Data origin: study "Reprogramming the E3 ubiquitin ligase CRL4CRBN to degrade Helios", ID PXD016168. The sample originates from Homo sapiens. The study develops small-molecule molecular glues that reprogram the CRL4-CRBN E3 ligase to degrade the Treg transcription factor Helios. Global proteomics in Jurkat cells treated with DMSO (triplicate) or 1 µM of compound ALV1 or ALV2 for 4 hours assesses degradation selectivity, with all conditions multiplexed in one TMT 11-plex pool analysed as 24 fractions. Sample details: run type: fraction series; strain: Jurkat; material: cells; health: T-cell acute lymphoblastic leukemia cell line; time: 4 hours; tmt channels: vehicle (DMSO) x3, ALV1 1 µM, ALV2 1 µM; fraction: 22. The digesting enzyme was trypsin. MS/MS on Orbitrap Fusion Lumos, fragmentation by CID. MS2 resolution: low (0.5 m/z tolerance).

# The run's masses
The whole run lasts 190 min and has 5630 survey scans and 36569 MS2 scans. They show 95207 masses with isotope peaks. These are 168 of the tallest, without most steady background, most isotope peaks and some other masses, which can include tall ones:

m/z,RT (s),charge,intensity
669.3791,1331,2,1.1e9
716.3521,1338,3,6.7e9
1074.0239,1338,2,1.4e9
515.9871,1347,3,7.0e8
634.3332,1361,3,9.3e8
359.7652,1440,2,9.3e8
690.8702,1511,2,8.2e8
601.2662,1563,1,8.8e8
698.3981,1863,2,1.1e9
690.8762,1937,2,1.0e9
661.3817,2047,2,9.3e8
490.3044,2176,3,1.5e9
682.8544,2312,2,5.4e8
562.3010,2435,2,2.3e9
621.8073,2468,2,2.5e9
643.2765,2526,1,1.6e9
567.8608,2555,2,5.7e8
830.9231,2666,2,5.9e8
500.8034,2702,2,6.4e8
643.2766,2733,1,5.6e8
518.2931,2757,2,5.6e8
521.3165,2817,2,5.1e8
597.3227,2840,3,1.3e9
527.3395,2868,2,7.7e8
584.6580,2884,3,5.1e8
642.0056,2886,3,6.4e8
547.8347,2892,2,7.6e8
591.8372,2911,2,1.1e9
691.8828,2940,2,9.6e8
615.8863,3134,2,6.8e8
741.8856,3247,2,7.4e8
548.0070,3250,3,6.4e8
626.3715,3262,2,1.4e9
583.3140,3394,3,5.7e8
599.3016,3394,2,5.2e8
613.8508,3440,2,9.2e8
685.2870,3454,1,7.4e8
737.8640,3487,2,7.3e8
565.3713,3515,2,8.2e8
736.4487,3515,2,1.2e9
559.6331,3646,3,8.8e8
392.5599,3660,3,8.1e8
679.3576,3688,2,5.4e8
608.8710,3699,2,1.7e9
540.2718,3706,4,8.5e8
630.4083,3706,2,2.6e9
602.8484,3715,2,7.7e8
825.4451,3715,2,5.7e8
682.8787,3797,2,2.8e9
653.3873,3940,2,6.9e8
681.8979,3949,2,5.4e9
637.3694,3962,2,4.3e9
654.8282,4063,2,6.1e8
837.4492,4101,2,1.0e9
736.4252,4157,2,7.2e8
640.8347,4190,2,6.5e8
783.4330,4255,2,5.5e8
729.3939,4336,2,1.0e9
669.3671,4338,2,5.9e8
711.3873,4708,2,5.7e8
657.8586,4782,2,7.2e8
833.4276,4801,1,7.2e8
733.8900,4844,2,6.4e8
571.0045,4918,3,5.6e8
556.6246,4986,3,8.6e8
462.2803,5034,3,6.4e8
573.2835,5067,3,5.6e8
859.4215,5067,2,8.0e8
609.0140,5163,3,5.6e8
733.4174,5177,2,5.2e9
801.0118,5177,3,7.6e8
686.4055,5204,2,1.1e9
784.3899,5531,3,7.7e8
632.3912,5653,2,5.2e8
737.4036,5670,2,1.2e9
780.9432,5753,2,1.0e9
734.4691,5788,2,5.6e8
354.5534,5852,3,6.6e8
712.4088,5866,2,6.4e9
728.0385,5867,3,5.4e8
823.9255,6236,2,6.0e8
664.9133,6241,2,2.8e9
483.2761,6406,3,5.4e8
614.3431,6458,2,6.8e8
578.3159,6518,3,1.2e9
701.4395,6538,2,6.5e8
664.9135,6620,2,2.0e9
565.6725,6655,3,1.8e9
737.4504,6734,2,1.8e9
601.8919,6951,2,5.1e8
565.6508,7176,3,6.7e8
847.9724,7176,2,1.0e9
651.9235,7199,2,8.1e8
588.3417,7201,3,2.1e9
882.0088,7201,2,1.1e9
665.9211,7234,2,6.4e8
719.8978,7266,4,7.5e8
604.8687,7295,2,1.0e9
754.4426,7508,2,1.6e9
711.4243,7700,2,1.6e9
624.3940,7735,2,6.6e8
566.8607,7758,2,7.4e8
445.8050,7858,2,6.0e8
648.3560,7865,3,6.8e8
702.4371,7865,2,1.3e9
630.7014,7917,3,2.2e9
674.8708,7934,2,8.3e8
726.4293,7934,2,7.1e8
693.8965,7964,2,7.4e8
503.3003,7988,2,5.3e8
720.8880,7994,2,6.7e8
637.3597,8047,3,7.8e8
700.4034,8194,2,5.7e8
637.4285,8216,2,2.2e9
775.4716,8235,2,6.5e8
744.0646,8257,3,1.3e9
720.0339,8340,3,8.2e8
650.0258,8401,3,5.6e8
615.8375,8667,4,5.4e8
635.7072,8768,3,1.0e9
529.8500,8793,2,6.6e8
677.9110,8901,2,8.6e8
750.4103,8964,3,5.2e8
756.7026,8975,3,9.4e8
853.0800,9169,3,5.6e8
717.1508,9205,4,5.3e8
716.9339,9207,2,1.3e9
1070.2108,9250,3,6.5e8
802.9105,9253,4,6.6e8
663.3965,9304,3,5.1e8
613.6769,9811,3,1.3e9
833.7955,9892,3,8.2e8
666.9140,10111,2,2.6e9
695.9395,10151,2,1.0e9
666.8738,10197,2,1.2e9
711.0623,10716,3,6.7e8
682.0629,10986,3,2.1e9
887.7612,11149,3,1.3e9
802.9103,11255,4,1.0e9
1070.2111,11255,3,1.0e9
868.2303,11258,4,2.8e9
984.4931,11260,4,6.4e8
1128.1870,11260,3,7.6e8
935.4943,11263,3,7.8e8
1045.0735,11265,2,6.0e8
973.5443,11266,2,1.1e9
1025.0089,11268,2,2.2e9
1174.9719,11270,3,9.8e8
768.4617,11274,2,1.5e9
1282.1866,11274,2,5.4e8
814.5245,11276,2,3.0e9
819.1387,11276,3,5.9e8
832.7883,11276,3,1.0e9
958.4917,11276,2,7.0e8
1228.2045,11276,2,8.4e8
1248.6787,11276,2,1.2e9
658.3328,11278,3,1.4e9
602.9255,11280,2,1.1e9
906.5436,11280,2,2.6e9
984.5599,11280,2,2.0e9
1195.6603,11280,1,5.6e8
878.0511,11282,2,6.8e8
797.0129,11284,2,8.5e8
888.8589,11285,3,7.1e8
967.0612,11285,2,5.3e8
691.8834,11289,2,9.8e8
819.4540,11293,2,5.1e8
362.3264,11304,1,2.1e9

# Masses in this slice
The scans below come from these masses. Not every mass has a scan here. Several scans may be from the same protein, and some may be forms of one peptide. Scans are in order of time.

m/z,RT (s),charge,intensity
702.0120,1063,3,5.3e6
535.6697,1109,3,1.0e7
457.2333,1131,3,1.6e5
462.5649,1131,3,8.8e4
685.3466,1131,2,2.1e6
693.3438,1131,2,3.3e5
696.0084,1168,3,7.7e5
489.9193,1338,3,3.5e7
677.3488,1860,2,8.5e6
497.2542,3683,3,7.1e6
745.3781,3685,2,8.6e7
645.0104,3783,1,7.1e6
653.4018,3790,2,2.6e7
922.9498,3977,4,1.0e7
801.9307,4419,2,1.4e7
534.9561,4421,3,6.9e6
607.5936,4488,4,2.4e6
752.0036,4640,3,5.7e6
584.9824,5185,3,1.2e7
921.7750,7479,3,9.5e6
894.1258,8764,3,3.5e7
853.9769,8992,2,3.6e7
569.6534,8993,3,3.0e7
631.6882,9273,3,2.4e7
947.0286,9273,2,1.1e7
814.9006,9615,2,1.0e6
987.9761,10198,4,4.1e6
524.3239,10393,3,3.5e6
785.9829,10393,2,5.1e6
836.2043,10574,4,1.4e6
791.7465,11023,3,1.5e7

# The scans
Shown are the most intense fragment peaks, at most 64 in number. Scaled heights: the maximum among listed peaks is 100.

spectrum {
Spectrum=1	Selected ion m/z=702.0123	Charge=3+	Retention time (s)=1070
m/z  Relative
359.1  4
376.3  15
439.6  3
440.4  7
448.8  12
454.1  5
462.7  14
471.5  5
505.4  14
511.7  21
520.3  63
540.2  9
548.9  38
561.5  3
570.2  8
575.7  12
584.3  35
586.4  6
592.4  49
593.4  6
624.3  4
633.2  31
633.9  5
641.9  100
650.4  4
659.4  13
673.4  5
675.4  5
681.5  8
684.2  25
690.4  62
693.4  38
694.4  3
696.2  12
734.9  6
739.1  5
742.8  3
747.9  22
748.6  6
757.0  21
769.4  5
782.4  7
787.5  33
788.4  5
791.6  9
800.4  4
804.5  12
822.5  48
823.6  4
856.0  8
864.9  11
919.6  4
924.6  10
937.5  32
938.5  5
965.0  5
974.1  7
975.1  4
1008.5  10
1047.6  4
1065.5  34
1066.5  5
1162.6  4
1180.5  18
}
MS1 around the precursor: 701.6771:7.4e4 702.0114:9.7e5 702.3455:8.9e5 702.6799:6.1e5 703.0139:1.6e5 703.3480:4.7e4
Marked peaks: 376.3 y1, 505.4 y2, 592.4 y3, 693.4 y4, 822.5 y5, 937.5 y6, 1008.5 y7, 1065.5 y8, 1180.5 y9, 659.4 y10²⁺, 586.4 b3, 673.4 b4, 787.5 b5, 924.6 b6, 462.7 b6²⁺, 520.3 b7²⁺, 548.9 b8²⁺, 584.3 b9²⁺, 641.9 b10²⁺, 757.0 b12²⁺, 800.4 b13²⁺, 675.4 y4-H2O, 804.5 y5-H2O, 1047.6 y8-H2O, 1162.6 y9-H2O, 769.4 b5-H2O, 747.9 b12-H2O²⁺, 791.6 b13-H2O²⁺, 856.0 b14-H2O²⁺, 696.2 precursor-H2O³⁺, 593.4 y3 13C, 694.4 y4 13C, 788.4 b5 13C, 823.6 y5 13C, 938.5 y6 13C, 1066.5 y8 13C
Likeliest peptide: [+229.1629]-ELNSNHDGADETSEK[+229.1629]
Match confidence: very strong, 99%
Source protein: Isoform 2 of Protein SET (SET, Q01105-2)

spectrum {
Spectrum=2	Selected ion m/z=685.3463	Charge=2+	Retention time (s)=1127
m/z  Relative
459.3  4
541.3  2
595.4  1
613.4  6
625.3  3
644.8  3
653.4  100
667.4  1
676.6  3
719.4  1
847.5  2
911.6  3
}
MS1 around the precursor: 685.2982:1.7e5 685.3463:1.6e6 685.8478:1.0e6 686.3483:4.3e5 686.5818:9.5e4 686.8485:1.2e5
Marked peaks: 911.6 y5, 459.3 b2, 719.4 b4, 847.5 b5, 676.6 precursor-H2O²⁺
Likeliest peptide: [+229.1629]-NDMEQM[+15.9949]K[+229.1629]
Match confidence: strong, 85%
Source protein: RNA-binding protein 10 (RBM10, P98175)

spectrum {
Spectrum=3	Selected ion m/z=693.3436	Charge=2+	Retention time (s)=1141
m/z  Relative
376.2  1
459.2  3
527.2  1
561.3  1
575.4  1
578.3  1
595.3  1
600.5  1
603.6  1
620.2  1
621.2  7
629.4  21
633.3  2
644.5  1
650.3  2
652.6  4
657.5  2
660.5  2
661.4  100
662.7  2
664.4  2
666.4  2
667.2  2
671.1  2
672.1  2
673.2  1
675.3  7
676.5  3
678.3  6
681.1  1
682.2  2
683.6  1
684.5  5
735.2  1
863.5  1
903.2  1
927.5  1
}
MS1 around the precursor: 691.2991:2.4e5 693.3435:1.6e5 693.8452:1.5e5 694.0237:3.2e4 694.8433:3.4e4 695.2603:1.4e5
Marked peaks: 459.2 b2, 684.5 precursor-H2O²⁺
Likeliest peptide: [+229.1629]-NDM[+15.9949]EQM[+15.9949]K[+229.1629]
Match confidence: strong, 90%
Source protein: RNA-binding protein 10 (RBM10, P98175)

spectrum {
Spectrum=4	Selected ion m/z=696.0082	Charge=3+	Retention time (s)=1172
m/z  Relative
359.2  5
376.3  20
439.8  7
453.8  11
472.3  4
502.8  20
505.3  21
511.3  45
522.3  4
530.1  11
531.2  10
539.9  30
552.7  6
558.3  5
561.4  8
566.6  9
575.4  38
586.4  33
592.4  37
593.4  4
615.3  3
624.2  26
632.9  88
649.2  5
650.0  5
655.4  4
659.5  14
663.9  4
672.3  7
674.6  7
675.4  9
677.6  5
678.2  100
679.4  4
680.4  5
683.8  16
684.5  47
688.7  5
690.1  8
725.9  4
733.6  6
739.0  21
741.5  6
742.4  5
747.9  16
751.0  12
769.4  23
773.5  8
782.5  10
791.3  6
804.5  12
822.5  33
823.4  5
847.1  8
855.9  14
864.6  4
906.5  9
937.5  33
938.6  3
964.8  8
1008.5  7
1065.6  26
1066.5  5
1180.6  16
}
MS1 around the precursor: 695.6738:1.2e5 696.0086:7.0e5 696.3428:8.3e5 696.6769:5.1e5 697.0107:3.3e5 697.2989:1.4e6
Against scan 1, the neutral mass is about 18.01 Da lighter. The peaks in common include scan 1's y2, y3, y5, y6, y7, y8, y9 and y10²⁺. Moved by the same mass, divided by the ion's charge: that scan's b4 to 655.4, b5 to 769.4, b6 to 906.5, b6²⁺ to 453.8, b7²⁺ to 511.3.
Marked peaks: 376.3 y1, 505.3 y2, 592.4 y3, 822.5 y5, 937.5 y6, 1008.5 y7, 1065.6 y8, 1180.6 y9, 659.5 y10²⁺, 751.0 y12²⁺, 864.6 y14²⁺, 359.2 b1, 472.3 b2, 586.4 b3, 655.4 b4, 769.4 b5, 906.5 b6, 453.8 b6²⁺, 511.3 b7²⁺, 539.9 b8²⁺, 575.4 b9²⁺, 632.9 b10²⁺, 747.9 b12²⁺, 791.3 b13²⁺, 675.4 y4-H2O, 804.5 y5-H2O, 739.0 b12-H2O²⁺, 782.5 b13-H2O²⁺, 847.1 b14-H2O²⁺, 558.3 a3, 690.1 precursor-H2O³⁺, 593.4 y3 13C, 823.4 y5 13C, 938.6 y6 13C, 1066.5 y8 13C
Likeliest peptide: [+229.1629]-ELNS[-18.0106]NHDGADETSEK[+229.1629]
Match confidence: strong, 85%
Source protein: Isoform 2 of Protein SET (SET, Q01105-2)

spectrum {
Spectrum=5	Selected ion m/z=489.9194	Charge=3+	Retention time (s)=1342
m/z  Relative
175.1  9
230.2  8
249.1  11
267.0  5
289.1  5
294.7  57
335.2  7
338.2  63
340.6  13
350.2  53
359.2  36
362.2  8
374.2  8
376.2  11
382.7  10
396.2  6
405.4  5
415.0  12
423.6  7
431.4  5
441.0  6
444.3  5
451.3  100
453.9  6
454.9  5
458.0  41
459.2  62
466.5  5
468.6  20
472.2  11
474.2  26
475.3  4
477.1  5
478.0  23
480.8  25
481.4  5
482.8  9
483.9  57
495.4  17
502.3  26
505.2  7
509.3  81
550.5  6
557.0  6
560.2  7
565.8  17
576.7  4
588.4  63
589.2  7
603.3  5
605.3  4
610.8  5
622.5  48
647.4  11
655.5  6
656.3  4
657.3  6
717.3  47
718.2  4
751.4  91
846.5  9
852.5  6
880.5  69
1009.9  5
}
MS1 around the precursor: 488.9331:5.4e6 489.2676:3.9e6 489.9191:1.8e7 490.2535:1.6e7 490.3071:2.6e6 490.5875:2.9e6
Marked peaks: 175.1 y1, 338.2 y2, 451.3 y3, 588.4 y4, 294.7 y4²⁺, 717.3 y5, 359.2 y5²⁺, 846.5 y6, 423.6 y6²⁺, 505.2 y7²⁺, 459.2 b2, 230.2 b2²⁺, 622.5 b3, 751.4 b4, 376.2 b4²⁺, 880.5 b5, 509.3 b6²⁺, 565.8 b7²⁺, 647.4 b8²⁺, 560.2 y8-H2O²⁺, 605.3 b3-NH3, 483.9 precursor-H2O³⁺, 589.2 y4 13C, 718.2 y5 13C
Likeliest peptide: [+229.1629]-TQYEEHIYR
Match confidence: very strong, 99%
Source protein: Paired amphipathic helix protein Sin3a (SIN3A, Q96ST3)

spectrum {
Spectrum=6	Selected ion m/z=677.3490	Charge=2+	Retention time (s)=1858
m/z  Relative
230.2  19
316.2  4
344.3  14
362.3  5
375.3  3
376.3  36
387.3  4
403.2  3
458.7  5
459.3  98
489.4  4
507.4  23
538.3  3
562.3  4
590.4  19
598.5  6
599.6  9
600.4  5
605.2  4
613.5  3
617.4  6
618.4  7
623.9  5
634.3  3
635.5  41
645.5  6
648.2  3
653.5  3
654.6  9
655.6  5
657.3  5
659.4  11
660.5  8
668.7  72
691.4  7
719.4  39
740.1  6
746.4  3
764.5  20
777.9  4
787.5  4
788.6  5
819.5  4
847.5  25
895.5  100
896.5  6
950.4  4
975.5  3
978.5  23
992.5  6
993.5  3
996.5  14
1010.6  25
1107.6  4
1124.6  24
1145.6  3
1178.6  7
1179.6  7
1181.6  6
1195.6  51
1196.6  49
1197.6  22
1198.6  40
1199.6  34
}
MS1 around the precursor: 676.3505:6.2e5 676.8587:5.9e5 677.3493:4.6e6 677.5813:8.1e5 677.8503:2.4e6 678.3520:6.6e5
Against scan 2, the neutral mass is about 15.99 Da lighter. Recurring here: that scan's b2, b4 and b5. Moved by the same mass: scan 2's y5 to 895.5.
Marked peaks: 376.3 y1, 507.4 y2, 635.5 y3, 764.5 y4, 895.5 y5, 1010.6 y6, 344.3 b1, 459.3 b2, 590.4 b3, 719.4 b4, 847.5 b5, 978.5 b6, 489.4 y2-H2O, 617.4 y3-H2O, 618.4 y3-NH3, 746.4 y4-H2O, 992.5 y6-H2O, 316.2 a1, 562.3 a3, 691.4 a4, 819.5 a5, 668.7 precursor-H2O²⁺, 896.5 y5 13C
Likeliest peptide: [+229.1629]-NDMEQMK[+229.1629]
Match confidence: very strong, 99%
Source protein: RNA-binding protein 10 (RBM10, P98175)

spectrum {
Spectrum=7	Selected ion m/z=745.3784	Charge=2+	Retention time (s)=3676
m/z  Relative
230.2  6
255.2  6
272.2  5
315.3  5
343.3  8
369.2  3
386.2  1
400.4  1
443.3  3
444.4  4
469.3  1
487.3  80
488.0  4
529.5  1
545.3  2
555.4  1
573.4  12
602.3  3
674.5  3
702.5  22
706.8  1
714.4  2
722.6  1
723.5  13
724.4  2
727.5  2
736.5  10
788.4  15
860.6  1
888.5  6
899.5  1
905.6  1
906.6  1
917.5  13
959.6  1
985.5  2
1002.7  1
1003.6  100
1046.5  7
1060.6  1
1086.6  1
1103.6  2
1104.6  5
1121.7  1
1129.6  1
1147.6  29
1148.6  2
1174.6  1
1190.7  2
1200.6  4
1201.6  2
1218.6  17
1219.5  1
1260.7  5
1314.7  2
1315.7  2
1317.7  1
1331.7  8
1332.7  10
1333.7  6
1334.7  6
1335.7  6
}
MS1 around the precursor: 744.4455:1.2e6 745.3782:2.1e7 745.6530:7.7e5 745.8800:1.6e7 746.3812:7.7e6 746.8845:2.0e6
Marked peaks: 272.2 y2, 487.3 y4, 602.3 y5, 788.4 y6, 917.5 y7, 1046.5 y8, 1147.6 y9, 343.3 b1, 444.4 b2, 573.4 b3, 702.5 b4, 888.5 b5, 1003.6 b6, 1104.6 b7, 1218.6 b8, 1315.7 b9, 255.2 y2-NH3, 369.2 y3-NH3, 1200.6 b8-H2O, 315.3 a1, 674.5 a4, 736.5 precursor-H2O²⁺, 1148.6 y9 13C, 1219.5 b8 13C
Likeliest peptide: [+229.1629]-ITEEWDTNPR
Match confidence: very strong, 99%
Source protein: FYVE, RhoGEF and PH domain-containing protein 3 (FGD3, Q5JSP0)

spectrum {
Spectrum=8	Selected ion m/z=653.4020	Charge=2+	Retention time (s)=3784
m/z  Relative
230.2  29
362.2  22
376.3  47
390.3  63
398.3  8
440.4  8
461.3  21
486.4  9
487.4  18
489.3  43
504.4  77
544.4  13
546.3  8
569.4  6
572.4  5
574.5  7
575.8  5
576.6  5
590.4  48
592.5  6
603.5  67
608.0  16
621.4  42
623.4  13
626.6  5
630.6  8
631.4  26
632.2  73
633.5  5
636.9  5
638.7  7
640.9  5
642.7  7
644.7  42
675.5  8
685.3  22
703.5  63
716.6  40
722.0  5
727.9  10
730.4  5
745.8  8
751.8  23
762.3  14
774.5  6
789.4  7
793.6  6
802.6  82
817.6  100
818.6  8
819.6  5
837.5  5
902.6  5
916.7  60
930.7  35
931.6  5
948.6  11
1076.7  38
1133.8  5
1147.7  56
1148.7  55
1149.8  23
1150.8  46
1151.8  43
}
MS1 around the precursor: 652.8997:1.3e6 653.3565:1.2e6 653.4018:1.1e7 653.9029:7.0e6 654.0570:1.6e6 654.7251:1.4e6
Marked peaks: 376.3 y1, 504.4 y2, 603.5 y3, 716.6 y4, 817.6 y5, 916.7 y6, 390.3 b1, 489.3 b2, 590.4 b3, 703.5 b4, 802.6 b5, 930.7 b6, 486.4 y2-H2O, 487.4 y2-NH3, 572.4 b3-H2O, 362.2 a1, 461.3 a2, 675.5 a4, 774.5 a5, 902.6 a6, 644.7 precursor-H2O²⁺, 818.6 y5 13C, 931.6 b6 13C
Likeliest peptide: [+229.1629]-C[+57.0215]VTLVQK[+229.1629]
Match confidence: very strong, 99%
Source protein: Transportin-2 (TNPO2, O14787)

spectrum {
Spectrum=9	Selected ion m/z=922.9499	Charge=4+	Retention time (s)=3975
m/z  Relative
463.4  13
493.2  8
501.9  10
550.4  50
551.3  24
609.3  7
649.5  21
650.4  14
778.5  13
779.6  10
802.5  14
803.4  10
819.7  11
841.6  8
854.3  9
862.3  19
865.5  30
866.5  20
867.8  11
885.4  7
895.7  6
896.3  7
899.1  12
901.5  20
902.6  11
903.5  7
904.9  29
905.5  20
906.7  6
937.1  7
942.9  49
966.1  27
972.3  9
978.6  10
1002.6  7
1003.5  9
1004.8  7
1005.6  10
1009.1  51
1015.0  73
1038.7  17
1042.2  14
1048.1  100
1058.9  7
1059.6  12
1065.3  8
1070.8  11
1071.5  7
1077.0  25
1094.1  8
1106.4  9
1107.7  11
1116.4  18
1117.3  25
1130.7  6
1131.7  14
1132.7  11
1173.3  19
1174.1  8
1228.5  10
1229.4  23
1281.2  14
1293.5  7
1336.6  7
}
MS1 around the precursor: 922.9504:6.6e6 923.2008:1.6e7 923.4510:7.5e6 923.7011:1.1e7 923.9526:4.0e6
Marked peaks: 463.4 y2, 550.4 y3, 649.5 y4, 778.5 y5, 865.5 y6, 978.6 y7, 1015.0 y16²⁺, 802.5 b5, 901.5 b6, 1002.6 b7, 1130.7 b8, 1116.4 y28³⁺ or y18²⁺, 551.3 y3 13C, 866.5 y6 13C, 902.6 b6 13C
Likeliest peptide: [+229.1629]-LNSEEVTQSQLDSC[+57.0215]TSHDGHQQLSEVSSK[+229.1629]
Match confidence: very strong, 99%
Source protein: Trimethylguanosine synthase (TGS1, Q96RS0)

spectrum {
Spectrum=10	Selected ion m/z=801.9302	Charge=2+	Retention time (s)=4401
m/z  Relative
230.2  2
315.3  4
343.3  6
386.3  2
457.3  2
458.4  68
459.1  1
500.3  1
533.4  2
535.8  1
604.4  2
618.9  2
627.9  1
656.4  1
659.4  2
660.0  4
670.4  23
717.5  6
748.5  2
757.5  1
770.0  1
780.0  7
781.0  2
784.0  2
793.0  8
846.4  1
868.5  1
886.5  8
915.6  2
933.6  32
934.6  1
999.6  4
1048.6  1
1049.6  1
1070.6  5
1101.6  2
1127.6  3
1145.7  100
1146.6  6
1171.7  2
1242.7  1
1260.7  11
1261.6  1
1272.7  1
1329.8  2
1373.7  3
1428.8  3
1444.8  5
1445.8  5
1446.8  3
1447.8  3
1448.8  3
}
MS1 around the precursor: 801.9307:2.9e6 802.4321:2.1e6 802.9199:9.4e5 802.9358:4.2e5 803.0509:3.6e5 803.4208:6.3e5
Marked peaks: 533.4 y5, 604.4 y6, 717.5 y7, 933.6 y9, 1145.7 y11, 1260.7 y12, 343.3 b1, 458.4 b2, 670.4 b4, 757.5 b5, 886.5 b6, 999.6 b7, 1070.6 b8, 1171.7 b9, 1272.7 b10, 1329.8 b11, 1428.8 b12, 1127.6 y11-H2O, 1242.7 y12-H2O, 868.5 b6-H2O, 315.3 a1, 793.0 precursor-H2O²⁺, 934.6 y9 13C, 1146.6 y11 13C, 1261.6 y12 13C
Likeliest peptide: [+229.1629]-LDPDSEIATTGVR
Match confidence: very strong, 99%
Source protein: E3 SUMO-protein ligase PIAS4 (PIAS4, Q8N2W9)

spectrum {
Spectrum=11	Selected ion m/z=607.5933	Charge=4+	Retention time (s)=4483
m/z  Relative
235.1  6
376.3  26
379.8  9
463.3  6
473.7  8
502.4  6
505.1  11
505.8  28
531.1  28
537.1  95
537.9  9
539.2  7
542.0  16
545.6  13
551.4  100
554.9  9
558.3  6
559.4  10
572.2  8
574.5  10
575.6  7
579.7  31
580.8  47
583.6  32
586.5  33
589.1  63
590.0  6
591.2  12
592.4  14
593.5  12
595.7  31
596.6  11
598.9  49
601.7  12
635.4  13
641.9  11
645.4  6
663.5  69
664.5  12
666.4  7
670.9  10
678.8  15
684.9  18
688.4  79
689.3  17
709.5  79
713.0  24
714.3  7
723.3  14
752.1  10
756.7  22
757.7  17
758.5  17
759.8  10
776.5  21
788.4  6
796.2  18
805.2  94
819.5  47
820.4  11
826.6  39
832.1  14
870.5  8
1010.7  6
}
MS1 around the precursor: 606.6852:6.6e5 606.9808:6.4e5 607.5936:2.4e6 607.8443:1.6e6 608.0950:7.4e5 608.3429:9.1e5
Marked peaks: 376.3 y1, 663.5 y4, 776.5 y5, 1010.7 y7, 505.8 y7²⁺, 713.0 y9²⁺, 756.7 y10²⁺, 805.2 y11²⁺, 537.1 y11³⁺, 870.5 y12²⁺, 580.8 y12³⁺, 559.4 b3, 688.4 b4, 819.5 b5, 502.4 b7²⁺, 709.5 b9²⁺, 826.6 b11²⁺, 551.4 b11³⁺, 589.1 b12³⁺, 645.4 y4-H2O, 796.2 y11-H2O²⁺, 664.5 y4 13C, 689.3 b4 13C, 820.4 b5 13C
Likeliest peptide: [+229.1629]-ESIEMPSGK[+229.1629]PHLGTEK[+229.1629]
Match confidence: very strong, 99%
Source protein: CCR4-NOT transcription complex subunit 6 (CNOT6, Q9ULM6)

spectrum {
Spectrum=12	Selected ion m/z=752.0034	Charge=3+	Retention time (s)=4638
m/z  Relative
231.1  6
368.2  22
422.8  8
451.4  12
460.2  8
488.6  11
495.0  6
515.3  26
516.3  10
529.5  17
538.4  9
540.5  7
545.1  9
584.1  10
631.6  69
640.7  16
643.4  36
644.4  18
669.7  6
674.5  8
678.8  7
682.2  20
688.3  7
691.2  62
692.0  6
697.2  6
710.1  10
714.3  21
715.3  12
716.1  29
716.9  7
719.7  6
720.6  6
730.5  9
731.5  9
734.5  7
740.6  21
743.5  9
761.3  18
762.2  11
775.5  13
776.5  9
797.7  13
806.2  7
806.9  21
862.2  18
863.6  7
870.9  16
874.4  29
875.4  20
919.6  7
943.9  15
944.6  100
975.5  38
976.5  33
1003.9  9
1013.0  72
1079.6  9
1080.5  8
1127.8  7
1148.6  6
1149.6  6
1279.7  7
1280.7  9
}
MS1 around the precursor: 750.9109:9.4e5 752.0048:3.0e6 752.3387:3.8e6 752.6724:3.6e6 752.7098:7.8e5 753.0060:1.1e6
Marked peaks: 231.1 y2, 368.2 y3, 515.3 y4, 643.4 y5, 714.3 y6, 874.4 y7, 975.5 y8, 545.1 y9²⁺, 740.6 y13²⁺, 674.5 b4, 775.5 b5, 919.6 b7, 460.2 b7²⁺, 1079.6 b8, 584.1 b9²⁺, 1279.7 b10, 640.7 b10²⁺, 691.2 b11²⁺, 870.9 b14²⁺, 943.9 b15²⁺, 1148.6 b9-H2O, 631.6 b10-H2O²⁺, 516.3 y4 13C, 644.4 y5 13C, 715.3 y6 13C, 875.4 y7 13C, 1080.5 b8 13C
Likeliest peptide: [+229.1629]-VTDETSGC[+57.0215]SLTC[+57.0215]AQFHPD
Match confidence: very strong, 99%
Source protein: Pre-mRNA-processing factor 19 (PRPF19, Q9UMS4)

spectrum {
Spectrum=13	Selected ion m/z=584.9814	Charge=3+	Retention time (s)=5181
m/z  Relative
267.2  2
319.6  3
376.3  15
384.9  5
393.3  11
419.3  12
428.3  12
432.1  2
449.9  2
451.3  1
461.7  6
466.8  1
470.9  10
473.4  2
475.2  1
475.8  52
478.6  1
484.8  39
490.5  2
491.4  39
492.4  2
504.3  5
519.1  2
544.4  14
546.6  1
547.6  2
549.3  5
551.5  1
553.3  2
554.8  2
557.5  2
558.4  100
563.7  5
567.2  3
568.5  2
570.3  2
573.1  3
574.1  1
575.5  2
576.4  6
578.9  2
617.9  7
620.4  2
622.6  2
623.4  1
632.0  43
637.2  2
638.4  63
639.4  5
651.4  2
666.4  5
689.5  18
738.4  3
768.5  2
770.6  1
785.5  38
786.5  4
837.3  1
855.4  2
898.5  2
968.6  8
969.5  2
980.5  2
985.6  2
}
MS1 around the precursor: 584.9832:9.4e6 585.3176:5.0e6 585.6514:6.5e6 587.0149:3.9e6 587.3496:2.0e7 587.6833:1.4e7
Marked peaks: 376.3 y1, 491.4 y2, 638.4 y3, 785.5 y4, 393.3 y4²⁺, 449.9 y5²⁺, 639.4 b5, 384.9 b6²⁺, 428.3 b7²⁺, 968.6 b8, 484.8 b8²⁺, 632.0 b10²⁺, 689.5 b11²⁺, 620.4 y3-H2O, 419.3 b7-H2O²⁺, 475.8 b8-H2O²⁺, 492.4 y2 13C, 786.5 y4 13C, 969.5 b8 13C
Likeliest peptide: [+229.1629]-HGGGTESLFFDK[+229.1629]
Match confidence: very strong, 99%
Source protein: Paired amphipathic helix protein Sin3a (SIN3A, Q96ST3)

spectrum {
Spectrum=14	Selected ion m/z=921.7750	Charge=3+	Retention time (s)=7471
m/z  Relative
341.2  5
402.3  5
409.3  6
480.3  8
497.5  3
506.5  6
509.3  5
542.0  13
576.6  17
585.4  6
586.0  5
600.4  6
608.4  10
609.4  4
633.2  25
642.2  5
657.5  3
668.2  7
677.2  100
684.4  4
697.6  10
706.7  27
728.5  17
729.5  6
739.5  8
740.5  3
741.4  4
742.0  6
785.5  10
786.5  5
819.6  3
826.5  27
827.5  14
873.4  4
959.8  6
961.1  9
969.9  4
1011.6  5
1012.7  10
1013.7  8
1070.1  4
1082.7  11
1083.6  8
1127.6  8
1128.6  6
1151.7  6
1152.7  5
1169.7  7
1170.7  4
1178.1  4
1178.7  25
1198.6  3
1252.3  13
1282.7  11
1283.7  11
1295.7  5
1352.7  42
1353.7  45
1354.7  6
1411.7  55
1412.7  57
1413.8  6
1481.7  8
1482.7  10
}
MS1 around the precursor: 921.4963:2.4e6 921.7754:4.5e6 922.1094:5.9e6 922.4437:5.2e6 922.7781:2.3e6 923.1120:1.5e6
Marked peaks: 409.3 y3, 480.3 y4, 608.4 y5, 739.5 y6, 826.5 y7, 1012.7 y9, 1127.6 y10, 1198.6 y11, 1352.7 y13, 677.2 y13²⁺, 1481.7 y14, 741.4 y14²⁺, 402.3 b2, 600.4 b4, 657.5 b5, 728.5 b6, 785.5 b7, 1011.6 b9, 1082.7 b10, 542.0 b10²⁺, 1169.7 b11, 1282.7 b12, 1411.7 b13, 706.7 b13²⁺, 1178.1 b23²⁺, 1151.7 b11-H2O, 697.6 b13-H2O²⁺, 609.4 y5 13C, 729.5 b6 13C, 740.5 y6 13C, 786.5 b7 13C, 827.5 y7 13C, 1013.7 y9 13C, 1083.6 b10 13C, 1128.6 y10 13C, 1152.7 b11-H2O 13C, 1170.7 b11 13C, 1283.7 b12 13C, 1412.7 b13 13C
Likeliest peptide: [+229.1629]-GDPTGAGPEASLEPGADSVSMQAFSR
Match confidence: very strong, 99%
Source protein: RNA-binding protein 10 (RBM10, P98175)

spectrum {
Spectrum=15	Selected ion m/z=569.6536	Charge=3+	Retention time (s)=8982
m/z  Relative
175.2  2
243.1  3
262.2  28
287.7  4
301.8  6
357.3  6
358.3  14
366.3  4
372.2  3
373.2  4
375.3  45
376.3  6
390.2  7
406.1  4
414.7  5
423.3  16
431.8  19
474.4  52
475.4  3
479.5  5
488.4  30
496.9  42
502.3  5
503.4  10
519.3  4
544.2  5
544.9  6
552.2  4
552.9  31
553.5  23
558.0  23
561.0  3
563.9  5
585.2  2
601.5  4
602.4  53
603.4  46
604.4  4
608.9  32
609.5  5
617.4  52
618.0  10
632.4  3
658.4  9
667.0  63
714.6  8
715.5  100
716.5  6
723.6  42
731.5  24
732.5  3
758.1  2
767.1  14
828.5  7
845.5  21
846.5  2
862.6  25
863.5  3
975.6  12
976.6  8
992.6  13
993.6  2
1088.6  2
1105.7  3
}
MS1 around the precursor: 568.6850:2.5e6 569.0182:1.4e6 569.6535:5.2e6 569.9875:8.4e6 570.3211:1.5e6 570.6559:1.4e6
Marked peaks: 175.2 y1, 262.2 y2, 375.3 y3, 474.4 y4, 731.5 y6, 366.3 y6²⁺, 845.5 y7, 423.3 y7²⁺, 992.6 y8, 496.9 y8²⁺, 1105.7 y9, 553.5 y9²⁺, 390.2 b1, 503.4 b2, 602.4 b3, 715.5 b4, 862.6 b5, 431.8 b5²⁺, 552.9 b7²⁺, 617.4 b8²⁺, 667.0 b9²⁺, 723.6 b10²⁺, 767.1 b11²⁺, 828.5 y7-NH3, 975.6 y8-NH3, 358.3 y3-NH3 or b4²⁺, 376.3 y3 13C, 716.5 b4 13C, 732.5 y6 13C, 846.5 y7 13C, 863.5 b5 13C, 993.6 y8 13C
Likeliest peptide: [+229.1629]-C[+57.0215]LVIFNQEVISR
Match confidence: very strong, 99%
Source protein: Paired amphipathic helix protein Sin3a (SIN3A, Q96ST3)

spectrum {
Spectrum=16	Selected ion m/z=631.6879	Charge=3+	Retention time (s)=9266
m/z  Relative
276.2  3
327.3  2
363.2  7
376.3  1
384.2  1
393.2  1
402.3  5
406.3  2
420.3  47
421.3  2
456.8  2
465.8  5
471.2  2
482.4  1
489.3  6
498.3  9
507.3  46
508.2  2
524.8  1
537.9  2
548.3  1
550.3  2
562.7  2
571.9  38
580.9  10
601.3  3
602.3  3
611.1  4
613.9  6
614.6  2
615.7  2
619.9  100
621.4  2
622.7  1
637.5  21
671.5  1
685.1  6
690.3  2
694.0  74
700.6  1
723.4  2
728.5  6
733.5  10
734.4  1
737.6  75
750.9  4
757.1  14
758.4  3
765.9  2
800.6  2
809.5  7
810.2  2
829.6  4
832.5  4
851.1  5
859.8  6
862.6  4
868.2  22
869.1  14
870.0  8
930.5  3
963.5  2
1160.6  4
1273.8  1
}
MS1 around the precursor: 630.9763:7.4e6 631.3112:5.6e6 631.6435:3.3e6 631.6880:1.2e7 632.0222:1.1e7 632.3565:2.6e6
Marked peaks: 276.2 y2, 363.2 y3, 420.3 y4, 507.3 y5, 733.5 y7, 862.6 y8, 758.4 b6, 829.6 b7, 930.5 b8, 465.8 b8²⁺, 1160.6 b10, 580.9 b10²⁺, 1273.8 b11, 637.5 b11²⁺, 694.0 b12²⁺, 737.6 b13²⁺, 809.5 b15²⁺, 402.3 y4-H2O, 489.3 y5-H2O, 571.9 b10-H2O²⁺, 685.1 b12-H2O²⁺, 728.5 b13-H2O²⁺, 757.1 b14-H2O²⁺, 851.1 b16-H2O²⁺, 421.3 y4 13C, 508.2 y5 13C, 734.4 y7 13C
Likeliest peptide: [+229.1629]-IGTLGSATTELLSGSTR
Match confidence: very strong, 99%
Source protein: Zinc finger protein 106 (ZNF106, Q9H2Y7)

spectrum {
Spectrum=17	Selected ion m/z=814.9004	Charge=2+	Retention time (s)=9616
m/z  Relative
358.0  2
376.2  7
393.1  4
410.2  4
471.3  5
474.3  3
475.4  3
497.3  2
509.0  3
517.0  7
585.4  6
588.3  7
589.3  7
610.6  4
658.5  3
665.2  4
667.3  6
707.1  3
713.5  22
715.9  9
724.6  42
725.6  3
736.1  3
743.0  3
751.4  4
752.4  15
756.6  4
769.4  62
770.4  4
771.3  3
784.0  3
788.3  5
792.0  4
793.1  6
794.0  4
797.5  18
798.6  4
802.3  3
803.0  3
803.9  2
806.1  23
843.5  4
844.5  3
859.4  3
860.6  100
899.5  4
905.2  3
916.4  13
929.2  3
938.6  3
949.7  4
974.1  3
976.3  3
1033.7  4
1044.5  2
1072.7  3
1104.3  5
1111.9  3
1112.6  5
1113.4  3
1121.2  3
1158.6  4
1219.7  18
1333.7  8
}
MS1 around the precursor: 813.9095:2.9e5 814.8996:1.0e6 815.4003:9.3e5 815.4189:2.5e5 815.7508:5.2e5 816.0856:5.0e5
Marked peaks: 410.2 y3, 769.4 y6, 916.4 y7, 1044.5 y8, 1158.6 y9, 471.3 b2, 585.4 b3, 713.5 b4, 860.6 b5, 1072.7 b7, 1219.7 b8, 1333.7 b9, 751.4 y6-H2O, 752.4 y6-NH3, 899.5 y7-NH3, 843.5 b5-NH3, 806.1 precursor-H2O²⁺, 770.4 y6 13C, 844.5 b5-NH3 13C
Likeliest peptide: [+229.1629]-QLNQFPDFNNY
Match confidence: very strong, 99%
Source protein: Transportin-2 (TNPO2, O14787)

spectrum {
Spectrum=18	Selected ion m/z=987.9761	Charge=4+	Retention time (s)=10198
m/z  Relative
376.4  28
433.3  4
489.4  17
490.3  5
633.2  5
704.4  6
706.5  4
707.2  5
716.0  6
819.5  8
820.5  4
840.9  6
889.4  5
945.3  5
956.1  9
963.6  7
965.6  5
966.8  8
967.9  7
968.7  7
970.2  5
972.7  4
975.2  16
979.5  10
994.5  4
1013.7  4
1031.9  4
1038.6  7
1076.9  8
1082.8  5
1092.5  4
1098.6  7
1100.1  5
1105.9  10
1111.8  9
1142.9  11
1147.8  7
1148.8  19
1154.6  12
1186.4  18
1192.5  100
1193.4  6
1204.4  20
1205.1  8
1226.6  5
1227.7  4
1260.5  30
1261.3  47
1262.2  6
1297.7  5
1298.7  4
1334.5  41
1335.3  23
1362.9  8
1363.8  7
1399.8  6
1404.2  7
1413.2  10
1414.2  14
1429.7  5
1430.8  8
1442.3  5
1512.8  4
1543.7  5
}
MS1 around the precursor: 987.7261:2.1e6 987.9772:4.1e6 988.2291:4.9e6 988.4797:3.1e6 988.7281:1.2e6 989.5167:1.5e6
Marked peaks: 376.4 y1, 489.4 y2, 704.4 y4, 819.5 y5, 1429.7 y11, 1147.8 b19²⁺, 1204.4 b20²⁺, 1260.5 b21²⁺, 1334.5 b22²⁺, 1362.9 b23²⁺, 1413.2 b24²⁺, 490.3 y2 13C, 820.5 y5 13C
Likeliest peptide: [+229.1629]-VTDETSGC[+57.0215]SLTC[+57.0215]AQ[+0.9840]FHPDGLIFGTGTM[+15.9949]DSQIK[+229.1629]
Match confidence: very weak, 30%
Next best: [+229.1629]-VTDETSGC[+57.0215]SLTC[+57.0215]AQFHPDGLIFGTGTM[+15.9949]DSQIK[+229.1629] via the M+1 peak [very weak, 30%]
Source protein: Pre-mRNA-processing factor 19 (PRPF19, Q9UMS4), if the peptide is right

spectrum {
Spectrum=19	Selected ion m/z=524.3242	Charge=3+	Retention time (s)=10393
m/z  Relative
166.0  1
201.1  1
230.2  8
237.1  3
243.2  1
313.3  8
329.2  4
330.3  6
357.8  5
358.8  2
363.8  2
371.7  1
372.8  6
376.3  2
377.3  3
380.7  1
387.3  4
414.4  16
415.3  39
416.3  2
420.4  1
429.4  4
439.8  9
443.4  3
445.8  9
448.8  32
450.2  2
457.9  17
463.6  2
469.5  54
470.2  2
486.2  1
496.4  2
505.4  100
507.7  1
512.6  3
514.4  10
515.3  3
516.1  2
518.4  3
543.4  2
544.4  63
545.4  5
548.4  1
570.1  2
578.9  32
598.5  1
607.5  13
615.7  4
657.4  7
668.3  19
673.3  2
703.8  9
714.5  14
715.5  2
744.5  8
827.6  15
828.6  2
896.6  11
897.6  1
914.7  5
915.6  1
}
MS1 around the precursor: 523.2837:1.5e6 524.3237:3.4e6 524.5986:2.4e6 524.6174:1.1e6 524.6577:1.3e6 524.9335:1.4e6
Marked peaks: 544.4 y3, 657.4 y4, 329.2 y4²⁺, 744.5 y5, 372.8 y5²⁺, 714.5 b4, 357.8 b4²⁺, 827.6 b5, 414.4 b5²⁺, 914.7 b6, 457.9 b6²⁺, 514.4 b7²⁺, 896.6 b6-H2O, 505.4 b7-H2O²⁺, 518.4 precursor-H2O³⁺, 545.4 y3 13C, 715.5 b4 13C, 828.6 b5 13C, 915.6 b6 13C
Likeliest peptide: [+42.0106]-ADK[+229.1629]QISLPAK[+229.1629]
Match confidence: very strong, 98%
Source protein: Mitochondrial glutamate carrier 1 (SLC25A22, Q9H936)

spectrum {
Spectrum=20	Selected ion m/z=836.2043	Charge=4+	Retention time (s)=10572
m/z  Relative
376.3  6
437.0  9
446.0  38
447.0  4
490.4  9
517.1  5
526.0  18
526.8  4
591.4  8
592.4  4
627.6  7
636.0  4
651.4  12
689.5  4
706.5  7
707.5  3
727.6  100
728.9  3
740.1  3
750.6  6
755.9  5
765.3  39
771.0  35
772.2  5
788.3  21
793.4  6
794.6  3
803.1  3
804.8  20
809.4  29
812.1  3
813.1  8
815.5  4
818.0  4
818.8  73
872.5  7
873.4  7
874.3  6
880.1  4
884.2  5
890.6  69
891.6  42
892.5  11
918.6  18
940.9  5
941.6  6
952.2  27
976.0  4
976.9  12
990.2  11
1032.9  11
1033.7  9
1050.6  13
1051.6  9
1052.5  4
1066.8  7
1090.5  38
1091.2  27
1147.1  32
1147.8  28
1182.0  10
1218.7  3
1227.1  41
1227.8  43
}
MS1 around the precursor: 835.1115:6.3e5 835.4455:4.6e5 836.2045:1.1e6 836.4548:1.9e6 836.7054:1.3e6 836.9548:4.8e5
Marked peaks: 376.3 y1, 490.4 y2, 591.4 y3, 706.5 y4, 793.4 y5, 890.6 y6, 446.0 y6²⁺, 1050.6 y7, 526.0 y7²⁺, 750.6 b13²⁺, 884.2 b16²⁺, 940.9 b17²⁺, 651.4 b18³⁺, 1032.9 b19²⁺, 1090.5 b20²⁺, 1147.1 b21²⁺, 765.3 b21³⁺, 1227.1 b22²⁺, 689.5 y4-NH3, 872.5 y6-H2O, 707.5 y4 13C, 794.6 y5 13C, 1051.6 y7 13C
Likeliest peptide: [+229.1629]-Q[-17.0265]VASHVGLHSASIPGILALDLC[+57.0215]PSDTNK[+229.1629]
Match confidence: moderate, 65%
Source protein: Pre-mRNA-processing factor 19 (PRPF19, Q9UMS4), if the peptide is right

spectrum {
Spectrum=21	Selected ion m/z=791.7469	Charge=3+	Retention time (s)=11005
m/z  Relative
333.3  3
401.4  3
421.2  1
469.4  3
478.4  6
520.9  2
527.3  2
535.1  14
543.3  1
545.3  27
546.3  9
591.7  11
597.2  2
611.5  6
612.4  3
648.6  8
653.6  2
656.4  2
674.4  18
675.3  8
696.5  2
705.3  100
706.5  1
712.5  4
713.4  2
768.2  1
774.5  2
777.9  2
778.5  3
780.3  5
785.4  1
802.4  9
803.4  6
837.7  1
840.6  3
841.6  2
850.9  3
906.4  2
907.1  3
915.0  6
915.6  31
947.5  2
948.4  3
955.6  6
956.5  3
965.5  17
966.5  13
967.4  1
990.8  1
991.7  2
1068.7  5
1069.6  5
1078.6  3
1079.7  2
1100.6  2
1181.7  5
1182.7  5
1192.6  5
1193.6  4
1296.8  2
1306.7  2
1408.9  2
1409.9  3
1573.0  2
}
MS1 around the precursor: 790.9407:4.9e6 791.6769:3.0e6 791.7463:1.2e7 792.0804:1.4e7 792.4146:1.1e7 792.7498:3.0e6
Marked peaks: 333.3 y3, 545.3 y5, 674.4 y6, 802.4 y7, 965.5 y8, 1078.6 y9, 1192.6 y10, 401.4 b2, 611.5 b4, 712.5 b5, 840.6 b6, 955.6 b7, 1068.7 b8, 535.1 b8²⁺, 1181.7 b9, 591.7 b9²⁺, 648.6 b10²⁺, 1408.9 b11, 705.3 b11²⁺, 915.0 b14²⁺, 656.4 y6-H2O, 948.4 y8-NH3, 546.3 y5 13C, 612.4 b4 13C, 675.3 y6 13C, 713.4 b5 13C, 803.4 y7 13C, 956.5 b7 13C, 966.5 y8 13C, 1079.7 y9 13C, 1193.6 y10 13C
Likeliest peptide: [+229.1629]-GNPLTQDILNLYQEPDGTR
Match confidence: very strong, 99%
Source protein: CCR4-NOT transcription complex subunit 6 (CNOT6, Q9ULM6)

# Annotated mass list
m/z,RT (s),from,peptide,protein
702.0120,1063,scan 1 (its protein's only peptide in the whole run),[+229.1629]-ELNSNHDGADETSEK[+229.1629],SET (rests on one peptide)
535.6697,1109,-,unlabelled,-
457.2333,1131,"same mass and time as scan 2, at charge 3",[+229.1629]-NDMEQM[+15.9949]K[+229.1629],RBM10
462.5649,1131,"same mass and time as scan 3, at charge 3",[+229.1629]-NDM[+15.9949]EQM[+15.9949]K[+229.1629],RBM10
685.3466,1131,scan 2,[+229.1629]-NDMEQM[+15.9949]K[+229.1629],RBM10
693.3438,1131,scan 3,[+229.1629]-NDM[+15.9949]EQM[+15.9949]K[+229.1629],RBM10
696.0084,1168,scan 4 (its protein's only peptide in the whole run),[+229.1629]-ELNS[-18.0106]NHDGADETSEK[+229.1629],SET (rests on one peptide)
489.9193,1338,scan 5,[+229.1629]-TQYEEHIYR,SIN3A
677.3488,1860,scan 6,[+229.1629]-NDMEQMK[+229.1629],RBM10
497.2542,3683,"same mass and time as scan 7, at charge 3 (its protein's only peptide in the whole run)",[+229.1629]-ITEEWDTNPR,FGD3 (rests on one peptide)
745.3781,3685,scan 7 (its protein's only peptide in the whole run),[+229.1629]-ITEEWDTNPR,FGD3 (rests on one peptide)
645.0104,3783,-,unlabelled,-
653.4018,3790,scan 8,[+229.1629]-C[+57.0215]VTLVQK[+229.1629],TNPO2
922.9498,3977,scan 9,[+229.1629]-LNSEEVTQSQLDSC[+57.0215]TSHDGHQQLSEVSSK[+229.1629],TGS1
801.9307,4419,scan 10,[+229.1629]-LDPDSEIATTGVR,PIAS4
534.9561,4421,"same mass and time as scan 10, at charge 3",[+229.1629]-LDPDSEIATTGVR,PIAS4
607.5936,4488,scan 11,[+229.1629]-ESIEMPSGK[+229.1629]PHLGTEK[+229.1629],CNOT6
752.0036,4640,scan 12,[+229.1629]-VTDETSGC[+57.0215]SLTC[+57.0215]AQFHPD,PRPF19
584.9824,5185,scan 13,[+229.1629]-HGGGTESLFFDK[+229.1629],SIN3A
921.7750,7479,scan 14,[+229.1629]-GDPTGAGPEASLEPGADSVSMQAFSR,RBM10
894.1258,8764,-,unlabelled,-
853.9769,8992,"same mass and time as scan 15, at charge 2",[+229.1629]-C[+57.0215]LVIFNQEVISR,SIN3A
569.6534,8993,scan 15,[+229.1629]-C[+57.0215]LVIFNQEVISR,SIN3A
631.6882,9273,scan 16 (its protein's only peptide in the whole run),[+229.1629]-IGTLGSATTELLSGSTR,ZNF106 (rests on one peptide)
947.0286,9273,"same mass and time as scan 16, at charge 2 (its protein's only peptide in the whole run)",[+229.1629]-IGTLGSATTELLSGSTR,ZNF106 (rests on one peptide)
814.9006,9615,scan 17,[+229.1629]-QLNQFPDFNNY,TNPO2
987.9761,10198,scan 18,[+229.1629]-VTDETSGC[+57.0215]SLTC[+57.0215]AQ[+0.9840]FHPDGLIFGTGTM[+15.9949]DSQIK[+229.1629] (only a guess),"PRPF19, if the peptide is right"
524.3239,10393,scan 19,[+42.0106]-ADK[+229.1629]QISLPAK[+229.1629],SLC25A22
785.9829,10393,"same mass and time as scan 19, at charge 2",[+42.0106]-ADK[+229.1629]QISLPAK[+229.1629],SLC25A22
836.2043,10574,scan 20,[+229.1629]-Q[-17.0265]VASHVGLHSASIPGILALDLC[+57.0215]PSDTNK[+229.1629] (uncertain),"PRPF19, if the peptide is right"
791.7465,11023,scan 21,[+229.1629]-GNPLTQDILNLYQEPDGTR,CNOT6

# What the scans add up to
- Scans 2, 3, 6 and 14: 2 peptides of RNA-binding protein 10 (RBM10, P98175). These scans cover residues 473-498 and 807-813 of its 930 residues.
- Scans 5, 13 and 15: 3 peptides of Paired amphipathic helix protein Sin3a (SIN3A, Q96ST3). These scans cover residues 458-469, 486-497 and 603-611 of its 1273 residues.
- Scans 8 and 17: 2 peptides of Transportin-2 (TNPO2, O14787). These scans cover residues 37-47 and 609-615 of its 897 residues.
- Scans 11 and 21: 2 peptides of CCR4-NOT transcription complex subunit 6 (CNOT6, Q9ULM6). These scans cover residues 129-147 and 337-352 of its 557 residues.